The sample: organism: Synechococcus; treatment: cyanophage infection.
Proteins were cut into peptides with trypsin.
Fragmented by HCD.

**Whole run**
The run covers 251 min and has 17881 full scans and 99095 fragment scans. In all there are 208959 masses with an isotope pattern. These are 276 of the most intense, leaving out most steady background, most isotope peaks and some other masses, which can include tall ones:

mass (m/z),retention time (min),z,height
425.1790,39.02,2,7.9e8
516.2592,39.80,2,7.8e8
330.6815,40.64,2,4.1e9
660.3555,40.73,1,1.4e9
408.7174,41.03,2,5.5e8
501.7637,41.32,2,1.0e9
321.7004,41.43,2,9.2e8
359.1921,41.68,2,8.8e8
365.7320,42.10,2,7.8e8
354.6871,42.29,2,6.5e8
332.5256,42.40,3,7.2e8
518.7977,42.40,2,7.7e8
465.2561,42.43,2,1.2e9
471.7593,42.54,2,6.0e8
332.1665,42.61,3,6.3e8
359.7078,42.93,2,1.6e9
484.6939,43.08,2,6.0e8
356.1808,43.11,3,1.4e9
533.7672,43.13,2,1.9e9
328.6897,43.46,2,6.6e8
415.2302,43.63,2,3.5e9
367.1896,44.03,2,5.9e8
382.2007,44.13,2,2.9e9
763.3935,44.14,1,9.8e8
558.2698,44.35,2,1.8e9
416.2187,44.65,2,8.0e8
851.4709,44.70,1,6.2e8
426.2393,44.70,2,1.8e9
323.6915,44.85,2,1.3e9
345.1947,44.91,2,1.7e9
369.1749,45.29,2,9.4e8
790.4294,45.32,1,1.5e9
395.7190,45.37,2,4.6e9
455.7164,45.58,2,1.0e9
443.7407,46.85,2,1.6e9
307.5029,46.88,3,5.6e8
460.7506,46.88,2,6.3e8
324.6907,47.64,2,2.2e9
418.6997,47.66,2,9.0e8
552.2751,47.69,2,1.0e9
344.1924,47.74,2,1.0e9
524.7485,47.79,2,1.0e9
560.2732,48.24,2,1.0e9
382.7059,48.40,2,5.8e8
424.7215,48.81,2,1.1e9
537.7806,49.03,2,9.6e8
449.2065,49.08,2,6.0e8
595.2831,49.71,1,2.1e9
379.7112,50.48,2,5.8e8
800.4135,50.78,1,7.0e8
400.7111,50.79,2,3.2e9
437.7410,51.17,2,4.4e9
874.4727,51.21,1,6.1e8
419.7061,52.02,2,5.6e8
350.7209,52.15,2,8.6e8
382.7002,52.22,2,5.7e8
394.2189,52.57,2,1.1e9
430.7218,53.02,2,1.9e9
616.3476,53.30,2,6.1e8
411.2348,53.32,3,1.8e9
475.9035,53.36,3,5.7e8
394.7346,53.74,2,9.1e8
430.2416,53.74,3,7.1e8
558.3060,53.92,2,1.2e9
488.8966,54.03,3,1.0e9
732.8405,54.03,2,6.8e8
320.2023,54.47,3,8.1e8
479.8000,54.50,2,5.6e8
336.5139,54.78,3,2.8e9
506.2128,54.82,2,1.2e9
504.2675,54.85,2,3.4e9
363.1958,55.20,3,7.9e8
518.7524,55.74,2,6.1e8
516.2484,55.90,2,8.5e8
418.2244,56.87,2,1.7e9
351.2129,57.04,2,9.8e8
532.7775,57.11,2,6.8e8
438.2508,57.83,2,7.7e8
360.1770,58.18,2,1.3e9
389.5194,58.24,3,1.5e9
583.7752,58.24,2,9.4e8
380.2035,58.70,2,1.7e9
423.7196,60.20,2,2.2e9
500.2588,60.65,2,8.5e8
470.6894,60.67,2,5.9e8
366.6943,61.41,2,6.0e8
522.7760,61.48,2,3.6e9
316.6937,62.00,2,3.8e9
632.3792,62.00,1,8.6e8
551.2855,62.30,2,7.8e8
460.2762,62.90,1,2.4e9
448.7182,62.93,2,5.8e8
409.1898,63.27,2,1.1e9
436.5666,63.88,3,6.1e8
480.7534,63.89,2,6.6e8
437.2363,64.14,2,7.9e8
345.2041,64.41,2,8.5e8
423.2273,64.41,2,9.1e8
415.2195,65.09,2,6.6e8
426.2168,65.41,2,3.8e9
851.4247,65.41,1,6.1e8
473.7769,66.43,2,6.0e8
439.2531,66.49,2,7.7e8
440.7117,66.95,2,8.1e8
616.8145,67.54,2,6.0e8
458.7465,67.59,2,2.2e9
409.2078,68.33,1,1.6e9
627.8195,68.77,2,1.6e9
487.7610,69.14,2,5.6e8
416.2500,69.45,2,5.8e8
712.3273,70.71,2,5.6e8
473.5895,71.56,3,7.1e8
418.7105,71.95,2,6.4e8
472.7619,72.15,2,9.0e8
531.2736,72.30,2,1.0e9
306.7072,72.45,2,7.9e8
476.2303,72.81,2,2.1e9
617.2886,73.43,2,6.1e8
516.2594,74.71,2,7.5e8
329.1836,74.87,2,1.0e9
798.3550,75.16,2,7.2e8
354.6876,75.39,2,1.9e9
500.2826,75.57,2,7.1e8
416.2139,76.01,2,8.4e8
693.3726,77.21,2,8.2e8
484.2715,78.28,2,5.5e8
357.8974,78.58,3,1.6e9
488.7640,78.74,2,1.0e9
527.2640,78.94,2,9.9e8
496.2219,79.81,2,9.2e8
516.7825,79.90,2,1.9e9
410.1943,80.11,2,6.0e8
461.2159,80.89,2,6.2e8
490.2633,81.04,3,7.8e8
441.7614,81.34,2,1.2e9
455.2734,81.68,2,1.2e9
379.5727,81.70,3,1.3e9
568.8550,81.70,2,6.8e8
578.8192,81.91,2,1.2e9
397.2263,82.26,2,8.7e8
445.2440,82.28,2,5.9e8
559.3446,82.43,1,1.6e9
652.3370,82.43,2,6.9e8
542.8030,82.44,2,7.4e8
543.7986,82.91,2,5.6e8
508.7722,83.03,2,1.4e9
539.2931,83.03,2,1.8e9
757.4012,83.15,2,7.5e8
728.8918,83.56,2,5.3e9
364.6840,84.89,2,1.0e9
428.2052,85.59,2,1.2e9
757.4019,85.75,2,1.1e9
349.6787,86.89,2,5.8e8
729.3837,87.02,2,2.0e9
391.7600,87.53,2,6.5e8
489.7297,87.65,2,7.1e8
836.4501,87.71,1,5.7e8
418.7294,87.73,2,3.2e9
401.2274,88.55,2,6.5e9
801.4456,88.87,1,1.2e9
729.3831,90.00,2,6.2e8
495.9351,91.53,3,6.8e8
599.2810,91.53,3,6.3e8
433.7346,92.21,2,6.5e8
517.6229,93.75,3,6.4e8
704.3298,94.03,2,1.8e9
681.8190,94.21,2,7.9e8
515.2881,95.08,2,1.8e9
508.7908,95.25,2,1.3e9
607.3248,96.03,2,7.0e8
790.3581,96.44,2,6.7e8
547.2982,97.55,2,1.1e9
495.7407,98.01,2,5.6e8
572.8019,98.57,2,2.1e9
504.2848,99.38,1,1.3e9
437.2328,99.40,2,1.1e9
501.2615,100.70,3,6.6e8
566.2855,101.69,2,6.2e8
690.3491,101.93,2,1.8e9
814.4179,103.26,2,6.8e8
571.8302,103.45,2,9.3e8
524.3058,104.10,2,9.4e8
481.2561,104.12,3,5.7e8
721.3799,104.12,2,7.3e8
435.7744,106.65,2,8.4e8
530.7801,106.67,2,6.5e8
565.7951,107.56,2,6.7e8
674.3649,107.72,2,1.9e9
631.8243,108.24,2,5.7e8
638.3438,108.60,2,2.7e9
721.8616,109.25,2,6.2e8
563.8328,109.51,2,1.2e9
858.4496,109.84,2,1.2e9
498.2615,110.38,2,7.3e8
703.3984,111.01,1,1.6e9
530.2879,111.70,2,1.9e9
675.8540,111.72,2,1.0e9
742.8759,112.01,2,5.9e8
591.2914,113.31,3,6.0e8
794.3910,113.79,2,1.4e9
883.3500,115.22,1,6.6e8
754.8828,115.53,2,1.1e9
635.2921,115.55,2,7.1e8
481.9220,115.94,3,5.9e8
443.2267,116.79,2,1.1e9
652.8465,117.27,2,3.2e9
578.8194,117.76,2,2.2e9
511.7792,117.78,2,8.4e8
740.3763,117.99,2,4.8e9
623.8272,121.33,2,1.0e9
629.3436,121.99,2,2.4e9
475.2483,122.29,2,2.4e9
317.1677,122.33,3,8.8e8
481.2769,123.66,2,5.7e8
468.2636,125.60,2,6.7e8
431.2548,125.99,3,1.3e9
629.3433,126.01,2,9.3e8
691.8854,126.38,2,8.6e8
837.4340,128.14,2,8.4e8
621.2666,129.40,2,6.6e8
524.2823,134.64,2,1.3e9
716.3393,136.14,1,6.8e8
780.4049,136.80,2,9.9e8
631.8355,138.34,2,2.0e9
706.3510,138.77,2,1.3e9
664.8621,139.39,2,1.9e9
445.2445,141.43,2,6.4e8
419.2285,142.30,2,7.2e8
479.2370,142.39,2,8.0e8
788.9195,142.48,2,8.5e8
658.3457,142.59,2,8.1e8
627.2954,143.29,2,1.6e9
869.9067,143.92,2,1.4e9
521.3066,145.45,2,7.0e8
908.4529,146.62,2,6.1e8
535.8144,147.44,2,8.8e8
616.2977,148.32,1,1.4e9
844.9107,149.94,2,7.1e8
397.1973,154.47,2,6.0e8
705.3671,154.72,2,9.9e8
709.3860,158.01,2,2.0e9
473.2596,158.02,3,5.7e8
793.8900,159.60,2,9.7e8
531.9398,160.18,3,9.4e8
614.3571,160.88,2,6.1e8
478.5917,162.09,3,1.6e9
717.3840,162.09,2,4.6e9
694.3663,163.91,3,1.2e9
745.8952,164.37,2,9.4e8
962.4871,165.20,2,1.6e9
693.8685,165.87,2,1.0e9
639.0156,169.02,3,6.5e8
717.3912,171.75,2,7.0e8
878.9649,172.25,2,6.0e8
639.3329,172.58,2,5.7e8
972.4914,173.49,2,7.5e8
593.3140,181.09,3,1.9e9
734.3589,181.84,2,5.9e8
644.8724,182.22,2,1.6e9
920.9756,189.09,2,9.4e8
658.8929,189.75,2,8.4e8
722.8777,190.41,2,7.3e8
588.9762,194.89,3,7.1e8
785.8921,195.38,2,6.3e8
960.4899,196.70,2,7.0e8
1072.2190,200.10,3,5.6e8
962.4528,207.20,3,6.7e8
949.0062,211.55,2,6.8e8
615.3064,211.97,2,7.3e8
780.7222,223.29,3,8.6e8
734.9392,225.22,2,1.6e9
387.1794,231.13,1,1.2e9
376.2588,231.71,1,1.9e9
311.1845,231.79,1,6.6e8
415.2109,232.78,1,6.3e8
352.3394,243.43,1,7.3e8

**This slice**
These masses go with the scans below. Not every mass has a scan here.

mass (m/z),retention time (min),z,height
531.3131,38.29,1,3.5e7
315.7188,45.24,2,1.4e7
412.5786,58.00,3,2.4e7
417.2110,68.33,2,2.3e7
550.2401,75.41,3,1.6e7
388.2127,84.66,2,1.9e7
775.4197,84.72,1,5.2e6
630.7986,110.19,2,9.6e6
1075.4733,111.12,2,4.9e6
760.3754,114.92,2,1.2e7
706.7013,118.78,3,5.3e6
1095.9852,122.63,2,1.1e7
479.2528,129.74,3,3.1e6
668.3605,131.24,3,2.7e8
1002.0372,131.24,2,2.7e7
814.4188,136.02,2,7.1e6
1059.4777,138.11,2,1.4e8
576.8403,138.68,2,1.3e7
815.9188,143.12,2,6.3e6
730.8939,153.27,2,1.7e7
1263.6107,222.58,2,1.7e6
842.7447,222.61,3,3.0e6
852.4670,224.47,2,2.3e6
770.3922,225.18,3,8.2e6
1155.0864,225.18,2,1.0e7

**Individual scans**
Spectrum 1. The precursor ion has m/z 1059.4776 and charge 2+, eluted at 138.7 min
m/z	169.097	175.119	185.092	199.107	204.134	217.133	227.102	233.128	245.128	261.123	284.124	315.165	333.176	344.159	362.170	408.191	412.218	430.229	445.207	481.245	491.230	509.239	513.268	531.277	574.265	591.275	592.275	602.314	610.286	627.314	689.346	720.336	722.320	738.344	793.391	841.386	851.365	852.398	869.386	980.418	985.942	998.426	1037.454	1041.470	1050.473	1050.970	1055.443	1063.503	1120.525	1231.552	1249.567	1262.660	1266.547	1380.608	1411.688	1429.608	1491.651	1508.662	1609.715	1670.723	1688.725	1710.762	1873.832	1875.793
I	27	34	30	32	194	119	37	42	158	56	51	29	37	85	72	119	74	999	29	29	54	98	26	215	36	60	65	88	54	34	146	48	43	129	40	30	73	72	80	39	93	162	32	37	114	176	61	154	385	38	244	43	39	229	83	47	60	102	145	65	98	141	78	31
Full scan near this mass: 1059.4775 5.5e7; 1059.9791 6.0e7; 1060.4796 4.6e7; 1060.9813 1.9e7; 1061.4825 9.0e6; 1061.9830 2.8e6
Matched peaks: y_2 +GK 204.134, y_3 +E 333.176, y_4 +P 430.229, y_5 +T 531.277, y_6 +A 602.314, y_7 +S 689.346, y_10 +PNY 1063.503, y_11 +G 1120.525, y_12 +E 1249.567, y_13 +M 1380.608, y_14 +Q 1508.662, y_15 +T 1609.715, y_16 +T 1710.762, y_17 +Y 1873.832, y_18 2+ +P 985.942, b_2 +FP 245.128, b_3 +Y 408.191, b_4 +T 509.239, b_5 +T 610.286, b_6 +Q 738.344, b_7 +M 869.386, b_8 +E 998.426, b_9 +G 1055.443, b_11 +PN 1266.547, b_12 +Y 1429.608, b_15 +SAT 1688.725, y_3-H2O 315.165, y_4-H2O 412.218, y_5-H2O 513.268, y_12-H2O 1231.552, y_14-NH3 1491.651, b_4-H2O 491.230, b_5-H2O 592.275, b_6-H2O 720.336, b_8-H2O 980.418, b_15-H2O 1670.723, a_2 217.133, a_4 481.245, a_7 841.386, precursor-H2O 2+ 1050.473, precursor-NH3 2+ 1050.970, internal TP 199.107, internal PE 227.102, internal PY-CO 233.128, internal PY 261.123, internal EGP 284.124, internal PYT-H2O 344.159, internal PYT 362.170, internal PYTTQ 591.275, internal PYTTQM 722.320
Top candidate: FPYTTQMEGPNYSATPEGK
Assignment confidence: very high

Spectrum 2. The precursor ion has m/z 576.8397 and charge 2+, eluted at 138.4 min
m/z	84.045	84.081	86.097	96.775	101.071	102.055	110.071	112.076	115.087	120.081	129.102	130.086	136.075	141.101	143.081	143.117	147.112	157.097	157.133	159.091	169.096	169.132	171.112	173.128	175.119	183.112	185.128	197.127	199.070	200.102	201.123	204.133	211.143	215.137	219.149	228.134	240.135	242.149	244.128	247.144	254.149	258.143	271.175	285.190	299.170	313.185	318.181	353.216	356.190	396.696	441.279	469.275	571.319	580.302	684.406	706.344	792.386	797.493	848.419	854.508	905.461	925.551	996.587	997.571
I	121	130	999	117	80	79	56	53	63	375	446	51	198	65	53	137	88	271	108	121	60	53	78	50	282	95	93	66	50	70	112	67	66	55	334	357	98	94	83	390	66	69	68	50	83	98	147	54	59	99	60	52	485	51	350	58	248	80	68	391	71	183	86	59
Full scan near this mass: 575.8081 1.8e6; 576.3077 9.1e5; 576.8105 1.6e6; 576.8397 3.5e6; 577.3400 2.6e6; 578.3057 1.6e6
Matched peaks: y_1 +R 175.119, y_5 571.319, y_6 +L 684.406, y_7 +I 797.493, y_8 +G 854.508, y_9 +A 925.551, y_10 +A 996.587, b_2 +GV 157.097, b_3 +A 228.134, b_4 +A 299.170, b_5 +G 356.190, b_6 +I 469.275, a_2 129.102, a_4 271.175, a_6 441.279, internal AA-CO 115.087, internal AA 143.081, internal VA-CO 143.117, internal VA 171.112, internal AAG 200.102, internal LP 211.143, internal VAA 242.149, internal AAGI 313.185, imm. E-H2O 84.045, imm. L/I 86.097, imm. E 102.055
Top candidate: GVAAGILPEAVR
Assignment confidence: very high

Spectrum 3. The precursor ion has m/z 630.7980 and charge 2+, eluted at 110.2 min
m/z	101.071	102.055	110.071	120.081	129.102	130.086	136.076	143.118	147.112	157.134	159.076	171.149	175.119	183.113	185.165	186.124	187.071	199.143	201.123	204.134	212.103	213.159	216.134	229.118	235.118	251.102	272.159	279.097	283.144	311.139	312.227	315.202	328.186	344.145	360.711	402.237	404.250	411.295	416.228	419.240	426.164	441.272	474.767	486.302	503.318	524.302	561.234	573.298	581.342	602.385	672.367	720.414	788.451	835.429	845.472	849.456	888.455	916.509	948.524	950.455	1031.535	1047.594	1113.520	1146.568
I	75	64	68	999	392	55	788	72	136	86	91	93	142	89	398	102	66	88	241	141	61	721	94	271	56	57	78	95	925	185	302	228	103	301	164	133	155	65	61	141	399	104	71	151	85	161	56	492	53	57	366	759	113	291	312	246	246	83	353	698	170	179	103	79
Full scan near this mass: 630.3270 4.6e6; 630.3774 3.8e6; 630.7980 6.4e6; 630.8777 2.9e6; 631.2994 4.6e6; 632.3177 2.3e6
Matched peaks: y_1 +K 147.112, y_3 +PA 315.202, y_4 +S 402.237, y_6 +GN 573.298, y_7 +V 672.367, y_8 +Y 835.429, y_9 +D 950.455, y_10 +Y 1113.520, b_2 +FY 311.139, b_3 +D 426.164, y_1-H2O 129.102, y_1-NH3 130.086, y_2-NH3 201.123, a_2 283.144, internal YD-CO 251.102, internal YD 279.097, imm. F 120.081, imm. Y 136.076
Top candidate: FYDYVGNSPAK
Assignment confidence: very high

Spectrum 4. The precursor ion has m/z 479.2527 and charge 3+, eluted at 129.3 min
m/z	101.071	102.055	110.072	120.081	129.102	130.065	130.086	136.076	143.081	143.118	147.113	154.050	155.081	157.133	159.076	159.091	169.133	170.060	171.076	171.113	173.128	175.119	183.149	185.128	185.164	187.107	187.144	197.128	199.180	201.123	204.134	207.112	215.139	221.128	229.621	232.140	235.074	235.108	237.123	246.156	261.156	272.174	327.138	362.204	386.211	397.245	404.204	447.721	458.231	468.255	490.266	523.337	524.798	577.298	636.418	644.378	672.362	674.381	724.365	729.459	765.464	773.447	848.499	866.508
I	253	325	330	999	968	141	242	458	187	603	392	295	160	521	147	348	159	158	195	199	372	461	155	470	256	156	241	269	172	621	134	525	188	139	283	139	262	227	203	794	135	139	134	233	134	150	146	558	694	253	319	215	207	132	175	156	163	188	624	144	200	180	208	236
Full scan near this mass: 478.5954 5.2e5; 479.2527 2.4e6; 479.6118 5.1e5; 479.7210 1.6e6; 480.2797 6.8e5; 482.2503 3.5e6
Matched peaks: y_1 +R 175.119, y_2 +G 232.140, y_6 644.378, y_9 2+ +GPH 468.255, y_10 2+ +I 524.798, imm. E 102.055, imm. H 110.072, imm. W 159.091
Top candidate: NSWIGPHAVLEGR
Assignment confidence: low

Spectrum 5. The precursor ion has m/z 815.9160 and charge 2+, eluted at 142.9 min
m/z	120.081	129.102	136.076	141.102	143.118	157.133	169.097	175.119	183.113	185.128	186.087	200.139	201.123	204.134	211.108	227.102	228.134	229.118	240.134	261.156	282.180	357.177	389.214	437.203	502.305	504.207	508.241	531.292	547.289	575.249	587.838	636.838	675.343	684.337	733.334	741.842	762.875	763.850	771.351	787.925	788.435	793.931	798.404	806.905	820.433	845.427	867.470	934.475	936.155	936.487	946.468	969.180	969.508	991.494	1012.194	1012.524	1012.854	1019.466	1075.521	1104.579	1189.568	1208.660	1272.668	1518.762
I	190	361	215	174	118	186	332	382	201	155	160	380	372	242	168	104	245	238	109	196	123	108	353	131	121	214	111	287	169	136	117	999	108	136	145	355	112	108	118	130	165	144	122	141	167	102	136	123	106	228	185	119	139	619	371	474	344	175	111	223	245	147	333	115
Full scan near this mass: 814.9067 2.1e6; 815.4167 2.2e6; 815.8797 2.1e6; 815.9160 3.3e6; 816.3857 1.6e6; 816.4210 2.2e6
Matched peaks: y_1 +R 175.119, y_3 +VD 389.214, y_9 1019.466, y_11 +GL 1189.568, b_2-H2O 240.134, precursor-H2O 2+ 806.905
Top candidate: KEAIGLSEIDDAVDR
Assignment confidence: high

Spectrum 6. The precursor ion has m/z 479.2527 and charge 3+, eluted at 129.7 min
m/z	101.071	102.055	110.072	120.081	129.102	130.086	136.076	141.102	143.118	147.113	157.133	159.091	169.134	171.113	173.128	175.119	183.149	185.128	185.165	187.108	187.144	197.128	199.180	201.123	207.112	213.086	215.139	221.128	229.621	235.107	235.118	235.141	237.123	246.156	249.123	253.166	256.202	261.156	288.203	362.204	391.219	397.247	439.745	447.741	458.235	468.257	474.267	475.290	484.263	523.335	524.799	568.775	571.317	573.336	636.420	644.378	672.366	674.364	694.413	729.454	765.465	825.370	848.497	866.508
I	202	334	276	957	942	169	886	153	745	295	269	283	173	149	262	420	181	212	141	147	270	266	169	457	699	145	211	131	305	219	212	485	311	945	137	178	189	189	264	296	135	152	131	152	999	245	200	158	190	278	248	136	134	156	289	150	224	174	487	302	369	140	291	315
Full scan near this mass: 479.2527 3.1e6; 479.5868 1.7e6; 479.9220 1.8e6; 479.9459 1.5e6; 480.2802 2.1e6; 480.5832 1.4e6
Matched peaks: y_1 +R 175.119, y_4 +LEG 474.267, y_5 +V 573.336, y_6 +A 644.378, y_7 2+ +H 391.219, y_8 2+ +P 439.745, y_9 2+ +G 468.257, y_10 2+ +I 524.799, imm. E 102.055, imm. H 110.072, imm. W 159.091
Top candidate: NSWIGPHAVLEGR
Assignment confidence: high

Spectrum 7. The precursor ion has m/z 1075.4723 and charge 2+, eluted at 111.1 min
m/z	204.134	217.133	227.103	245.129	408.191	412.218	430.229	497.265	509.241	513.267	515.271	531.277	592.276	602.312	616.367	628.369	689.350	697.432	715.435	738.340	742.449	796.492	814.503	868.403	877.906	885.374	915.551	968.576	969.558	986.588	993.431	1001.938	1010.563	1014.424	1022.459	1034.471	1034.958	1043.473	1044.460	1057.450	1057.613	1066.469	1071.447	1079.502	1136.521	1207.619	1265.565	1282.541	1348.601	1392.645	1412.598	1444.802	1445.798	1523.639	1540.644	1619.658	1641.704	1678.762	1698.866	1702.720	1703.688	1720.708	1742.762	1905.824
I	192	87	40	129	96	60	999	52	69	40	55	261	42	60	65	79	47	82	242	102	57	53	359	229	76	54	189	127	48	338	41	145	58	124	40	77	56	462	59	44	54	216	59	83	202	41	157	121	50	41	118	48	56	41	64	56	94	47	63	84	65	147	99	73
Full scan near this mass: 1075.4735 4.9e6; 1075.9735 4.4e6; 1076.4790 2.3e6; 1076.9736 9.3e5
Matched peaks: no ion series assigned
Top candidate: unknown

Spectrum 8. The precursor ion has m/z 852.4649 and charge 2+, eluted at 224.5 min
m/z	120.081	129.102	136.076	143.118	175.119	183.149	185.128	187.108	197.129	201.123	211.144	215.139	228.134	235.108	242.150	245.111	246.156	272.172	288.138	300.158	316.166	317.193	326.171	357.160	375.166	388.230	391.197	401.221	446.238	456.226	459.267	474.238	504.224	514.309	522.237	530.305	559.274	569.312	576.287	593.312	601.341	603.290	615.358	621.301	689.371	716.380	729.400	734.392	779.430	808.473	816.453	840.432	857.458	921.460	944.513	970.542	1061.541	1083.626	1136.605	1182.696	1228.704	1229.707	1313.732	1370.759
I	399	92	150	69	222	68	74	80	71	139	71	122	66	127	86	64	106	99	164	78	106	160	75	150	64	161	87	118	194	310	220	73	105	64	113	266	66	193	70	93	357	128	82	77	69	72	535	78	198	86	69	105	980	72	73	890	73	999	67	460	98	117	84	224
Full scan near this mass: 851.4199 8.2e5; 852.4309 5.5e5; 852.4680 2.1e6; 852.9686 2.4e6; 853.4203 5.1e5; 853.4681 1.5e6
Matched peaks: y_1 +R 175.119, y_2 +A 246.156, y_3 +A 317.193, y_4 +A 388.230, y_5 +A 459.267, y_6 +A 530.305, y_7 +A 601.341, y_8 +Q 729.400, y_9 +Q 857.458, y_10 +L 970.542, y_11 +L 1083.626, y_12 +V 1182.696, y_13 +M 1313.732, y_14 +G 1370.759, b_2 +FS 235.108, b_4 +VG 391.197, b_5 +M 522.237, b_6 +V 621.301, b_7 +L 734.392, y_9-NH3 840.432, b_3-H2O 316.166, b_5-H2O 504.224, b_6-H2O 603.290, b_7-H2O 716.380, a_6 593.312, internal SV 187.108, internal LQ 242.150, internal VGM 288.138, internal SVGM 375.166, internal GMVL 401.221, imm. F 120.081
Top candidate: FSVGMVLLQQAAAAAAR
Assignment confidence: very high

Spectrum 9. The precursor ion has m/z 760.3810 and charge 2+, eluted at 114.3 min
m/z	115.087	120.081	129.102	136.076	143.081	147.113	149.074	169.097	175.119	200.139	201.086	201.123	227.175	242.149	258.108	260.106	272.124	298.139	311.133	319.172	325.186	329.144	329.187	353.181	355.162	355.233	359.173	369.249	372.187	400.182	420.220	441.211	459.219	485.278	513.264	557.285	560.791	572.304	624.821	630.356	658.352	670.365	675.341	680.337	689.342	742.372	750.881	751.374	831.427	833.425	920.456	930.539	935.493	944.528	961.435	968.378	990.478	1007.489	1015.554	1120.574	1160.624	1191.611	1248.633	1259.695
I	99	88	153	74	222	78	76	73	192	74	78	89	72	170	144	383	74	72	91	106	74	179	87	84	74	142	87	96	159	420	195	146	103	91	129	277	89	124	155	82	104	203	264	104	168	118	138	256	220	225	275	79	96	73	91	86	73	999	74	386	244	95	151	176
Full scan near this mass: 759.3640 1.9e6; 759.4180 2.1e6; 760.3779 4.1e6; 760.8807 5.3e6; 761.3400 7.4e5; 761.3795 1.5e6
Matched peaks: y_1 +R 175.119, y_3 +GS 319.172, y_4 +T 420.220, y_6 +IH 670.365, y_7 +Y 833.425, y_8 +S 920.456, y_9 +S 1007.489, y_10 +I 1120.574, y_10 2+ 560.791, y_11 +A 1191.611, y_12 +G 1248.633, y_12 2+ 624.821, y_13 2+ +E 689.342, b_2 +AA 143.081, b_3 +E 272.124, b_4 +G 329.144, b_5 +A 400.182, b_6 +I 513.264, y_13-H2O 2+ 680.337, b_4-H2O 311.133, a_2 115.087, a_5 372.187, precursor-H2O 2+ 751.374, internal AE 201.086, internal IS 201.123, internal GAI 242.149, internal AEG 258.108, imm. Y 136.076
Top candidate: AAEGAISSYIHTGSR
Assignment confidence: very high

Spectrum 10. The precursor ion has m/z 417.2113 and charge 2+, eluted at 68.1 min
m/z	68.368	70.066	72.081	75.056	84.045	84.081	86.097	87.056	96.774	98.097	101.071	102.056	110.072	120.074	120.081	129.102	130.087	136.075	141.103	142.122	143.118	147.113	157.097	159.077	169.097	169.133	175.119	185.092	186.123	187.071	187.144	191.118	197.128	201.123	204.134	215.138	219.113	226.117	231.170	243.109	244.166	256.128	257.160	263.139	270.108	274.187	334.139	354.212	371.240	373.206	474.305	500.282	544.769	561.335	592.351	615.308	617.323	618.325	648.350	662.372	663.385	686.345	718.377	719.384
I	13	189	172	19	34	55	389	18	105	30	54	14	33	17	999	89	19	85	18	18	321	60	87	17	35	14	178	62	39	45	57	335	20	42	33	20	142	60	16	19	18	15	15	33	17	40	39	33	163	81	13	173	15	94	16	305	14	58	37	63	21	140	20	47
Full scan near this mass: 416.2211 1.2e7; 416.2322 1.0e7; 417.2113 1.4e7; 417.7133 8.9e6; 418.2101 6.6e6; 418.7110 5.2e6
Matched peaks: y_1 +R 175.119, y_2 +V 274.187, y_3 +P 371.240, y_4 +E 500.282, y_5 +D 615.308, y_6 +A 686.345, b_2 +FA 219.113, b_3 +D 334.139, y_2-NH3 257.160, y_3-NH3 354.212, a_2 191.118, internal AD-CO 159.077, internal PV-CO 169.133, internal AD 187.071, internal PV 197.128, imm. P 70.066, imm. V 72.081, imm. E-H2O 84.045, imm. E 102.056, imm. F 120.081
Top candidate: FADEPVR
Assignment confidence: very high

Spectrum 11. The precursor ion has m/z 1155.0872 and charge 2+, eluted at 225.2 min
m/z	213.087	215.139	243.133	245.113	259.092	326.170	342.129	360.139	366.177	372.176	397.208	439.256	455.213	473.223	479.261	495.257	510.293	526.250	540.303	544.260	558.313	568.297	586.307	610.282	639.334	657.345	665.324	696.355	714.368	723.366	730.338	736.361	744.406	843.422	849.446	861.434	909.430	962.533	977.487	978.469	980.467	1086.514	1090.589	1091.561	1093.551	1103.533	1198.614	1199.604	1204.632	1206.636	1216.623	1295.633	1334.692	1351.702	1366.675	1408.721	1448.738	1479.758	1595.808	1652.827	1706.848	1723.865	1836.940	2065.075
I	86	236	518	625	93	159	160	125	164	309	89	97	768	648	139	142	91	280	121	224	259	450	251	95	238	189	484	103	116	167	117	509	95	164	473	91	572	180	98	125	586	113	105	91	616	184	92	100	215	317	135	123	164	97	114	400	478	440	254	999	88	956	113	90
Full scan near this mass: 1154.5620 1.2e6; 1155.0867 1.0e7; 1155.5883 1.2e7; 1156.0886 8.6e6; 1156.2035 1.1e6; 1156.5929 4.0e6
Matched peaks: y_2 +PE 245.113, y_4 +HL 495.257, y_5 +D 610.282, y_6 +L 723.366, y_8 +GE 909.430, y_9 +A 980.467, y_10 +L 1093.551, y_11 +I 1206.636, y_12 +Q 1334.692, y_13 +N 1448.738, y_14 +F 1595.808, y_15 +G 1652.827, y_16 +A 1723.865, y_17 +I 1836.940, b_2 +LE 243.133, b_3 +E 372.176, b_4 +T 473.223, b_5 +I 586.307, b_6 +A 657.345, b_7 +G 714.368, b_8 +F 861.434, b_10 +NQ 1103.533, b_11 +I 1216.623, b_19 2065.075, y_16-NH3 1706.848, b_4-H2O 455.213, b_5-H2O 568.297, b_6-H2O 639.334, b_7-H2O 696.355, b_8-H2O 843.422, b_10-NH3 1086.514, b_11-H2O 1198.614, b_11-NH3 1199.604, a_2 215.139, a_5 558.313, internal EE 259.092, internal EET-H2O 342.129, internal EET 360.139, internal LDH 366.177, internal LDHL 479.261
Top candidate: LEETIAGFNQILAGELDHLPE
Assignment confidence: very high

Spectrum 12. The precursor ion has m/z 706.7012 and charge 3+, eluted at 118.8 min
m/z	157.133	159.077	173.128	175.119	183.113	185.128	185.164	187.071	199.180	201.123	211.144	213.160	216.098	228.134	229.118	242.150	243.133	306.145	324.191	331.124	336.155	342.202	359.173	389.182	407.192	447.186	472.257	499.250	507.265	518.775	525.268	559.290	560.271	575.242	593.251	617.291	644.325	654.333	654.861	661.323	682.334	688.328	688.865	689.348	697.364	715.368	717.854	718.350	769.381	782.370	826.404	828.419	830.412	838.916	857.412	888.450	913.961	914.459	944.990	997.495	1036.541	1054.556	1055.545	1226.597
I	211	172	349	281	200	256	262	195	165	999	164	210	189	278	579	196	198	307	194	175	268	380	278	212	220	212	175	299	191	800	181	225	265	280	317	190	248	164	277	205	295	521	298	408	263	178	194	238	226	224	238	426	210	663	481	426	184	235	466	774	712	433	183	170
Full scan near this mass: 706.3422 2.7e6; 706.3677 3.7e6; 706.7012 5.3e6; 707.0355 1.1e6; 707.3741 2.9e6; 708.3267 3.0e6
Matched peaks: y_1 +R 175.119, y_4 +GFQ 507.265, y_5 +H 644.325, y_6 +A 715.368, y_10 997.495, y_10 2+ 499.250, y_12 +TQ 1226.597, y_13 2+ +H 682.334, y_14 2+ +A 717.854, y_15 2+ +E 782.370, y_16 2+ +L 838.916, y_17 2+ +V 888.450, y_18 2+ +L 944.990, b_2 +EV 229.118, b_3 +L 342.202, y_7-NH3 769.381, b_3-H2O 324.191, a_2 201.123, y_14 2+ 13C 718.350
Top candidate: EVLVLEAHTQPGGAAHGFQR with an M+1 precursor
Assignment confidence: very high

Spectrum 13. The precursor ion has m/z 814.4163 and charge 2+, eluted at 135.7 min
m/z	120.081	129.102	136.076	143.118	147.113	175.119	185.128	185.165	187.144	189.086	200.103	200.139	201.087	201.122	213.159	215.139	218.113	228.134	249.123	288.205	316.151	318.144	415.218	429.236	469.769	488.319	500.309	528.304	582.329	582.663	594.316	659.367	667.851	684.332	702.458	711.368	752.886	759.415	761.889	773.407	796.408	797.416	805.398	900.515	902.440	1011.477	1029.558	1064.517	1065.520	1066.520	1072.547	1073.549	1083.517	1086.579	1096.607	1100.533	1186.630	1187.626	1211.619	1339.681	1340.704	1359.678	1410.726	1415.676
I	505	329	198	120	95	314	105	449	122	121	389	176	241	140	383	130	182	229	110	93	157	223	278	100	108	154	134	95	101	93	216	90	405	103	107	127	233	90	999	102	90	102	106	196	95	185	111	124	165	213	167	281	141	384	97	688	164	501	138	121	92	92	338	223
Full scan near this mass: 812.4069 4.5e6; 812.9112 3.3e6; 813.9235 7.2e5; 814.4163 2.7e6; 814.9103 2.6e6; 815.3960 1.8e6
Matched peaks: y_2 +QA 218.113, y_10 1100.533, y_13 +SDL 1415.676, b_2 +VL 213.159, b_4 +SD 415.218, b_5 +L 528.304, b_10 1096.607, b_11 +D 1211.619, b_12 +Q 1339.681, b_13 +A 1410.726, y_2-H2O 200.103, y_2-NH3 201.087, y_10-NH3 1083.517, a_2 185.165, a_5 500.309, internal LSD 316.151, internal LSDL 429.236, internal PSRLDD 684.332
Top candidate: VLSDLPSRLDDQAQA
Assignment confidence: very high

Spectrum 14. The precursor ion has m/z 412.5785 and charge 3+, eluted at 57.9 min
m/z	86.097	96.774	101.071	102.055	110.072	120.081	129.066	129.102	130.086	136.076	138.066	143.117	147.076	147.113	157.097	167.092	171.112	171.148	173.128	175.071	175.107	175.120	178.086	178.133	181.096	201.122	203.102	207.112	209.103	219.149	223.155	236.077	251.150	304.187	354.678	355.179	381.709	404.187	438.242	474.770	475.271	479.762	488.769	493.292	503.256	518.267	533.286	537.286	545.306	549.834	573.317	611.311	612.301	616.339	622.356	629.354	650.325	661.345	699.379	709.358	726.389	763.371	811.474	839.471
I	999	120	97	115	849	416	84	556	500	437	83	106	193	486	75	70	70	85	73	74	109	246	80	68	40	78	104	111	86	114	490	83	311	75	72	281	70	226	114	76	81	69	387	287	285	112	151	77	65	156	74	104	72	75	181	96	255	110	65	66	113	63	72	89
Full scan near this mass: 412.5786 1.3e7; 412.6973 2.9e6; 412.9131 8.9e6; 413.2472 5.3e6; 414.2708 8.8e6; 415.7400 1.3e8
Matched peaks: y_1 +K 147.113, y_6 629.354, y_9 2+ +TVR 493.292, y_10 2+ +I 549.834, b_2 +HI 251.150, b_5 2+ +TVR 304.187, b_8 2+ +PGN 438.242, b_9 2+ +T 488.769, b_10 2+ +L 545.306, y_1-H2O 129.102, y_1-NH3 130.086, b_9-H2O 2+ 479.762, a_2 223.155, internal TV-CO 173.128, internal TV 201.122, imm. L/I 86.097, imm. H 110.072
Top candidate: HITVRPGNTLK
Assignment confidence: very high

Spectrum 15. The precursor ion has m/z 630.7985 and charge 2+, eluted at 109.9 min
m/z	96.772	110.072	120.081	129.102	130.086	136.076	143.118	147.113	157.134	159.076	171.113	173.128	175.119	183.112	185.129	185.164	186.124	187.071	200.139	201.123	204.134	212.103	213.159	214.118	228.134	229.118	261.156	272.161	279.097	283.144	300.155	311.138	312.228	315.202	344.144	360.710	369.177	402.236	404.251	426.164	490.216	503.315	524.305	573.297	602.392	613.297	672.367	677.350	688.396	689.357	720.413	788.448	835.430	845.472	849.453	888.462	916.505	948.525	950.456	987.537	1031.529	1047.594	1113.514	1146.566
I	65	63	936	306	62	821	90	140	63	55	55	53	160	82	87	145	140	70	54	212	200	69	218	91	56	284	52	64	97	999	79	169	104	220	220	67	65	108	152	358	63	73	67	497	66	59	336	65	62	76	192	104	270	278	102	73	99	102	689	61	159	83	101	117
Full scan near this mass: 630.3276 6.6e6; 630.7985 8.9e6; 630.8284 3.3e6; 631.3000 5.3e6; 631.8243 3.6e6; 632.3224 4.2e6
Same precursor as scan 3 and at about the same time. The peaks in common include scan 3's y_1, y_3, y_4, y_6, y_7, y_8, y_9 and y_10.
Matched peaks: y_1 +K 147.113, y_3 +PA 315.202, y_4 +S 402.236, y_6 +GN 573.297, y_7 +V 672.367, y_8 +Y 835.430, y_9 +D 950.456, y_10 +Y 1113.514, b_2 +FY 311.138, b_3 +D 426.164, y_1-H2O 129.102, y_1-NH3 130.086, y_2-H2O 200.139, y_2-NH3 201.123, a_2 283.144, internal YD 279.097, imm. F 120.081, imm. Y 136.076
Top candidate: FYDYVGNSPAK
Assignment confidence: very high

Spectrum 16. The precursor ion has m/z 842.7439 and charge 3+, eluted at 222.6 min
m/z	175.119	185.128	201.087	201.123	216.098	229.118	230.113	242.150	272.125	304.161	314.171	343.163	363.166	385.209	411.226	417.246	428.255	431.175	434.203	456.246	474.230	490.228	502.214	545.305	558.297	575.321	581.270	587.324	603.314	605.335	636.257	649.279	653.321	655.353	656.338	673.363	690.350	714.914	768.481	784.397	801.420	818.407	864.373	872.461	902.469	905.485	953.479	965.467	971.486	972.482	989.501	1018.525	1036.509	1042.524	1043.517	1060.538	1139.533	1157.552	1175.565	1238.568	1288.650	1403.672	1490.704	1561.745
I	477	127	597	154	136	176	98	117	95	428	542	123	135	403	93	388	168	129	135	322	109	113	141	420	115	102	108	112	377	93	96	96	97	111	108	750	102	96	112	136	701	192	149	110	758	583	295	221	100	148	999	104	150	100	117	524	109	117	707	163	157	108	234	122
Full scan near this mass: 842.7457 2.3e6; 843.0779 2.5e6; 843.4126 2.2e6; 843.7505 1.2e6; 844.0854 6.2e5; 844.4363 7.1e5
Matched peaks: y_1 +R 175.119, y_2 +E 304.161, y_3 +L 417.246, y_4 +Q 545.305, y_5 +Q 673.363, y_6 +Q 801.420, y_7 +T 902.469, y_8 +S 989.501, y_9 +A 1060.538, y_10 +D 1175.565, y_11 +L 1288.650, y_12 +D 1403.672, y_13 +S 1490.704, y_14 +A 1561.745, b_2 +AE 201.087, b_3 +L 314.171, b_4 +A 385.209, b_5 +A 456.246, b_6 +F 603.314, b_7 +S 690.350, b_8 +Q 818.407, b_9 +F 965.467, b_10 +A 1036.509, b_12 +SD 1238.568, y_5-H2O 655.353, y_5-NH3 656.338, y_6-NH3 784.397, y_8-H2O 971.486, y_8-NH3 972.482, y_9-H2O 1042.524, y_9-NH3 1043.517, y_10-H2O 1157.552, a_6 575.321, internal LA 185.128, internal DL-CO 201.123, internal SQ 216.098, internal DL 229.118, internal TQ 230.113, internal QL 242.150, internal FSQ 363.166, internal SDLD 431.175, internal AFSQ 434.203
Top candidate: AELAAFSQFASDLDASTQQQLER
Assignment confidence: very high

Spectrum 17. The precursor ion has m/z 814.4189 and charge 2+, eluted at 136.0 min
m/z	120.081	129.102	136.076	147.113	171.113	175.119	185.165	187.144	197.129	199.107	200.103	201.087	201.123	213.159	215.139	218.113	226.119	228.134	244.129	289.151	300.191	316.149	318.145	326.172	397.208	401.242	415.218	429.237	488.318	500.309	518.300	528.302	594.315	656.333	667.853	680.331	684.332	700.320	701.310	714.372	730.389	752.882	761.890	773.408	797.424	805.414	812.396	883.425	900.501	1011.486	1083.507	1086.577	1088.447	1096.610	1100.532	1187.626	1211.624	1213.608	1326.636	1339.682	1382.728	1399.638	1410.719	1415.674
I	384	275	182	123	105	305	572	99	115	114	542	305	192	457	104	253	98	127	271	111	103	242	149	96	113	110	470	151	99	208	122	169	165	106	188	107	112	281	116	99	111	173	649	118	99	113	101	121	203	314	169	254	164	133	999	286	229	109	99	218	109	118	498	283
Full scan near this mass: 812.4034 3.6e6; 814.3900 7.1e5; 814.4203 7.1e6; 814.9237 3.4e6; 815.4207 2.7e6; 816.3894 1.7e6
Same precursor as scan 13 and at about the same time. The peaks in common include that scan's b_4, b_5, b_11, b_12, b_13, y_2, y_10 and y_13.
Matched peaks: y_2 +QA 218.113, y_3 +A 289.151, y_10 1100.532, y_11 +L 1213.608, y_13 +SD 1415.674, b_2 +VL 213.159, b_3 +S 300.191, b_4 +D 415.218, b_5 +L 528.302, b_11 1211.624, b_12 +Q 1339.682, b_13 +A 1410.719, y_2-H2O 200.103, y_2-NH3 201.087, y_10-NH3 1083.507, b_4-H2O 397.208, a_2 185.165, a_5 500.309, a_13 1382.728, precursor-H2O 2+ 805.414, internal LSD 316.149, internal DLP 326.172, internal PSRLDD 684.332
Top candidate: VLSDLPSRLDDQAQA
Assignment confidence: very high

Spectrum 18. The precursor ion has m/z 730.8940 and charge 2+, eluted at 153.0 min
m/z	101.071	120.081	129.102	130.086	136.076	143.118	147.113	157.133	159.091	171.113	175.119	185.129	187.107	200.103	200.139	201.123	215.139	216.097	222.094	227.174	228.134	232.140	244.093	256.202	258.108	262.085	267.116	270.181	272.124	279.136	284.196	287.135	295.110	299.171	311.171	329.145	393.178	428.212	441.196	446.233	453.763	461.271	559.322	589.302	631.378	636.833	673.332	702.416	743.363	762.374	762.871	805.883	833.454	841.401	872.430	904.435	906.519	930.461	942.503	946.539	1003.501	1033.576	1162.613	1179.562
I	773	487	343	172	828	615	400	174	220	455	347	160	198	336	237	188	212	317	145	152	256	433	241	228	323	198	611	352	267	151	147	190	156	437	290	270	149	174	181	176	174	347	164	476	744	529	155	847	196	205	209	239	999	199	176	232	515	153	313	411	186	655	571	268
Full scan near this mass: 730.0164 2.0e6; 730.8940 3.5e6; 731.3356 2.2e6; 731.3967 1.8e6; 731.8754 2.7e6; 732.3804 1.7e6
Matched peaks: y_1 +K 147.113, y_4 +SQV 461.271, y_6 +GL 631.378, y_7 +A 702.416, y_8 +M 833.454, y_9 +L 946.539, y_10 +S 1033.576, y_11 +E 1162.613, b_2 +VA 171.113, b_3 +Q 299.171, b_4 +E 428.212, y_1-H2O 129.102, y_1-NH3 130.086, y_12-H2O 2+ 636.833, a_2 143.118, internal AQE 329.145, imm. Q 101.071
Top candidate: VAQESLMAGLSQVK
Assignment confidence: very high

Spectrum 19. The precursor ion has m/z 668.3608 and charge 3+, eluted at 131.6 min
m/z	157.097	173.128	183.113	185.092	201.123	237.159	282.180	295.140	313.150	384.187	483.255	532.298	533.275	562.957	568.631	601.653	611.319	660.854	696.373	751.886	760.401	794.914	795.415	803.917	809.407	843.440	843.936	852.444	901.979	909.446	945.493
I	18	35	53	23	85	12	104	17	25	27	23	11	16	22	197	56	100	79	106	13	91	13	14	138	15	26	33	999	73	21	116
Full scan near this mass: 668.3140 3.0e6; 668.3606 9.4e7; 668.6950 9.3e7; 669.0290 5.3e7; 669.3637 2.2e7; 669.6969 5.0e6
Matched peaks: y_9 909.446, y_10 2+ +R 533.275, y_12 2+ +GV 611.319, y_13 2+ +V 660.854, y_14 2+ +A 696.373, y_15 2+ +Q 760.401, y_16 2+ +S 803.917, y_17 2+ +P 852.444, y_17 3+ 568.631, y_18 2+ +V 901.979, y_18 3+ 601.653, y_19 2+ +S 945.493, b_2 +IS 201.123, y_15-NH3 2+ 751.886, y_16-H2O 2+ 794.914, y_17-H2O 2+ 843.440, y_17-NH3 2+ 843.936, b_2-H2O 183.113, b_3-H2O 282.180, a_2 173.128, internal VG 157.097, internal PS 185.092, internal PSQ-H2O 295.140, internal PSQ 313.150, internal PSQA 384.187, internal PSQAV 483.255, y_16-H2O 2+ 13C 795.415
Top candidate: ISVPSQAVGVRPSASFTSGR
Assignment confidence: very high

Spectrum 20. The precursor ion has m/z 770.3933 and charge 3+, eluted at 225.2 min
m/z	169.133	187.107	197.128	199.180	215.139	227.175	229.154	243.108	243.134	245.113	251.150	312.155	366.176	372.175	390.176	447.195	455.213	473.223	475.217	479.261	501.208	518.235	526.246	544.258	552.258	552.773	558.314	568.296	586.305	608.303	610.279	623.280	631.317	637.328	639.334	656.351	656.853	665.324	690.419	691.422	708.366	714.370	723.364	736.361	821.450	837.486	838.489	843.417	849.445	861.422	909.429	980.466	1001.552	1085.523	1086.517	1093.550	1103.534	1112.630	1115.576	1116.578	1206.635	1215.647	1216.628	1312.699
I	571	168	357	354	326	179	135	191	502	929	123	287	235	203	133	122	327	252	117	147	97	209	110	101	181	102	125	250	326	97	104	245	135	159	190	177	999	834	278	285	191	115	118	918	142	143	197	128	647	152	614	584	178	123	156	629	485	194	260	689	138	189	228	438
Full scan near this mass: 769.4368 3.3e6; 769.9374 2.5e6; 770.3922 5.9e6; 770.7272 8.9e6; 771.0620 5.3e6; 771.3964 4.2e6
The same neutral mass as scan 11, in a different charge state and at about the same time. The peaks in common include that scan's b_11, y_2, y_5, y_6, y_8, y_9, y_10 and y_11.
Matched peaks: y_2 +PE 245.113, y_5 +DHL 610.279, y_6 +L 723.364, y_8 +GE 909.429, y_9 +A 980.466, y_10 +L 1093.550, y_11 +I 1206.635, b_2 +LE 243.134, b_3 +E 372.175, b_4 +T 473.223, b_5 +I 586.305, b_7 +AG 714.370, b_10 +FNQ 1103.534, b_11 +I 1216.628, b_5-H2O 568.296, b_6-H2O 639.334, b_8-H2O 843.417, b_10-H2O 1085.523, b_10-NH3 1086.517, a_2 215.139, a_5 558.314, internal LDH 366.176, internal FNQ 390.176, internal GFNQ 447.195, internal LDHL 479.261
Top candidate: LEETIAGFNQILAGELDHLPE
Assignment confidence: very high

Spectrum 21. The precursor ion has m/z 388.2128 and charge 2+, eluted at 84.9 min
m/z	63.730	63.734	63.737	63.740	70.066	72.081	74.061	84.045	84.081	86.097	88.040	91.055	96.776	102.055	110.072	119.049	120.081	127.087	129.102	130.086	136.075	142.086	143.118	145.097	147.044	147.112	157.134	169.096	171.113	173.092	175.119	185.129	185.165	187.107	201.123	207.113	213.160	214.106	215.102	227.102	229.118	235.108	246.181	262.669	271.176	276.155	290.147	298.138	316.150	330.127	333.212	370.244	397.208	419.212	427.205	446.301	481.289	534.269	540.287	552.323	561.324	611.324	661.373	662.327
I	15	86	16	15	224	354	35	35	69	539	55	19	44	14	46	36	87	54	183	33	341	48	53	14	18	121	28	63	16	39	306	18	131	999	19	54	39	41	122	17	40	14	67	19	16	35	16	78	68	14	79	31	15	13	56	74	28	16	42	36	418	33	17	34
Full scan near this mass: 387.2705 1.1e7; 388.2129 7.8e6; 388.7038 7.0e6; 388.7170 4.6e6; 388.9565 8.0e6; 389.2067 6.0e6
Matched peaks: y_1 +K 147.112, y_2 +V 246.181, y_3 +S 333.212, y_4 +L 446.301, y_5 +D 561.324, b_2 +DV 215.102, b_3 +D 330.127, y_1-H2O 129.102, y_1-NH3 130.086, a_1 88.040, a_2 187.107, internal LS 201.123, internal DL 229.118, internal DLS-H2O 298.138, internal DLS 316.150, imm. V 72.081, imm. K-NH3 84.081, imm. L/I 86.097
Top candidate: DVDLSVK
Assignment confidence: very high

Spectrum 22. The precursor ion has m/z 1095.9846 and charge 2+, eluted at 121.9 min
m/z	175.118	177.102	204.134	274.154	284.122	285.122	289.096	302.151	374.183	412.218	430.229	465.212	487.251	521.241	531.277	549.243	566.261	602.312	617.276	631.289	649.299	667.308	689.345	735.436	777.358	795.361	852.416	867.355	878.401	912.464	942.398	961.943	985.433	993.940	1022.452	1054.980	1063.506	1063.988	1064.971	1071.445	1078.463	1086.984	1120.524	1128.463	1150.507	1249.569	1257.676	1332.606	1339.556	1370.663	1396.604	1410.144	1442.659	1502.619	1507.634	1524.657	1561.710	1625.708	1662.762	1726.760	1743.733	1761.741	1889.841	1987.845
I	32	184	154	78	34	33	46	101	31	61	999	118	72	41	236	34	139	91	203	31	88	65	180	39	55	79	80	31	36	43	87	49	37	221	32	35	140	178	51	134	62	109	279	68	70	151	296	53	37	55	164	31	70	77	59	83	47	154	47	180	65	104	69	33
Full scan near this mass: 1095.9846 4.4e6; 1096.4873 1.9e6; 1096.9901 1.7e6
Matched peaks: y_2 +GK 204.134, y_4 +PE 430.229, y_5 +T 531.277, y_6 +A 602.312, y_7 +S 689.345, y_8 +Y 852.416, y_10 +PN 1063.506, y_11 +G 1120.524, y_12 +E 1249.569, y_13 +M(ox) 1396.604, y_14 +Q 1524.657, y_15 +T 1625.708, y_16 +T 1726.760, y_18 2+ +PY 993.940, b_2 +(cam)-FP 302.151, b_3 +Y 465.212, b_4 +T 566.261, b_5 +T 667.308, b_6 +Q 795.361, b_7 +M(ox) 942.398, b_8 +E 1071.445, b_9 +G 1128.463, b_11 +PN 1339.556, b_12 +Y 1502.619, b_15 +SAT 1761.741, b_17 +PE 1987.845, y_4-H2O 412.218, y_13-CH4SO 1332.606, y_14-NH3 1507.634, y_15-CH4SO 1561.710, y_16-CH4SO 1662.762, y_18-CH4SO 2+ 961.943, y_18-NH3 2+ 985.433, b_5-H2O 649.299, b_6-H2O 777.358, b_7-CH4SO 878.401, b_15-H2O 1743.733, a_1 177.102, a_2 274.154, precursor-CH4SO 2+ 1063.988, precursor-H2O 2+ 1086.984, internal EGP 284.122
Top candidate: (cam)-FPYTTQM(ox)EGPNYSATPEGK
Assignment confidence: low

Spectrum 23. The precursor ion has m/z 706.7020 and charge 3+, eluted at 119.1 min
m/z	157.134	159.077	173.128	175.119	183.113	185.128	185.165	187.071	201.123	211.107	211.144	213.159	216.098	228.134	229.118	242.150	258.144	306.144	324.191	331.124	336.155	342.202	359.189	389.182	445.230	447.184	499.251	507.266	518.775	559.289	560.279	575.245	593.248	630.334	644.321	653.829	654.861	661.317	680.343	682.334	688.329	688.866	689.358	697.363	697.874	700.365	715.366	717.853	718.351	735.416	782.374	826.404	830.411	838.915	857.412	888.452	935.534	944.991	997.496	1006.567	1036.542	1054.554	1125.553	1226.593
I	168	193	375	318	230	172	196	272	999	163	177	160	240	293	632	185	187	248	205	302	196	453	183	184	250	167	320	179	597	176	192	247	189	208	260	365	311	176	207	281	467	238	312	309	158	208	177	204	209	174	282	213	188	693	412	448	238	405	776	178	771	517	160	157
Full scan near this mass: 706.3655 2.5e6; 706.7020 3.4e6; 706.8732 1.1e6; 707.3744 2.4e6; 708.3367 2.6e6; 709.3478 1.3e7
Matched peaks: y_1 +R 175.119, y_4 +GFQ 507.266, y_5 +H 644.321, y_6 +A 715.366, y_10 997.496, y_10 2+ 499.251, y_11 +Q 1125.553, y_12 +T 1226.593, y_13 2+ +H 682.334, y_14 2+ +A 717.853, y_15 2+ +E 782.374, y_16 2+ +L 838.915, y_17 2+ +V 888.452, y_18 2+ +L 944.991, y_18 3+ 630.334, b_2 +EV 229.118, b_3 +L 342.202, b_2-H2O 211.107, b_3-H2O 324.191, a_2 201.123, precursor-H2O 3+ 700.365, internal VL-CO 185.165, internal VL 213.159, y_14 2+ 13C 718.351
Top candidate: EVLVLEAHTQPGGAAHGFQR with an M+1 precursor
Assignment confidence: very high

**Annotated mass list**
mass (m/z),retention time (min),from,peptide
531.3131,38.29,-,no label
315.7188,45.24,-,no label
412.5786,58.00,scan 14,HITVRPGNTLK
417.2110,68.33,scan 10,FADEPVR
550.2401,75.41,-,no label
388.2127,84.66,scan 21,DVDLSVK
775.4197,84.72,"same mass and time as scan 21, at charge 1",DVDLSVK
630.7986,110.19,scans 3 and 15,FYDYVGNSPAK
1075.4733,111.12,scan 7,no label
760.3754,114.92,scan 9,AAEGAISSYIHTGSR
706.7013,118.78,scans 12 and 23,EVLVLEAHTQPGGAAHGFQR with an M+1 precursor
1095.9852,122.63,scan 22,(cam)-FPYTTQM(ox)EGPNYSATPEGK (only a guess)
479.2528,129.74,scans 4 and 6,NSWIGPHAVLEGR
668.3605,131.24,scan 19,ISVPSQAVGVRPSASFTSGR
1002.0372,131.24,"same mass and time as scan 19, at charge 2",ISVPSQAVGVRPSASFTSGR
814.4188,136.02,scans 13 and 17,VLSDLPSRLDDQAQA
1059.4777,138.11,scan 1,FPYTTQMEGPNYSATPEGK
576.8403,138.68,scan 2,GVAAGILPEAVR
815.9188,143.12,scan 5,KEAIGLSEIDDAVDR
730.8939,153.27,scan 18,VAQESLMAGLSQVK
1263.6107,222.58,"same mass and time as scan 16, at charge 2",AELAAFSQFASDLDASTQQQLER
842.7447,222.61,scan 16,AELAAFSQFASDLDASTQQQLER
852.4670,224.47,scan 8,FSVGMVLLQQAAAAAAR
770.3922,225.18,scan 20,LEETIAGFNQILAGELDHLPE
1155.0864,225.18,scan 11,LEETIAGFNQILAGELDHLPE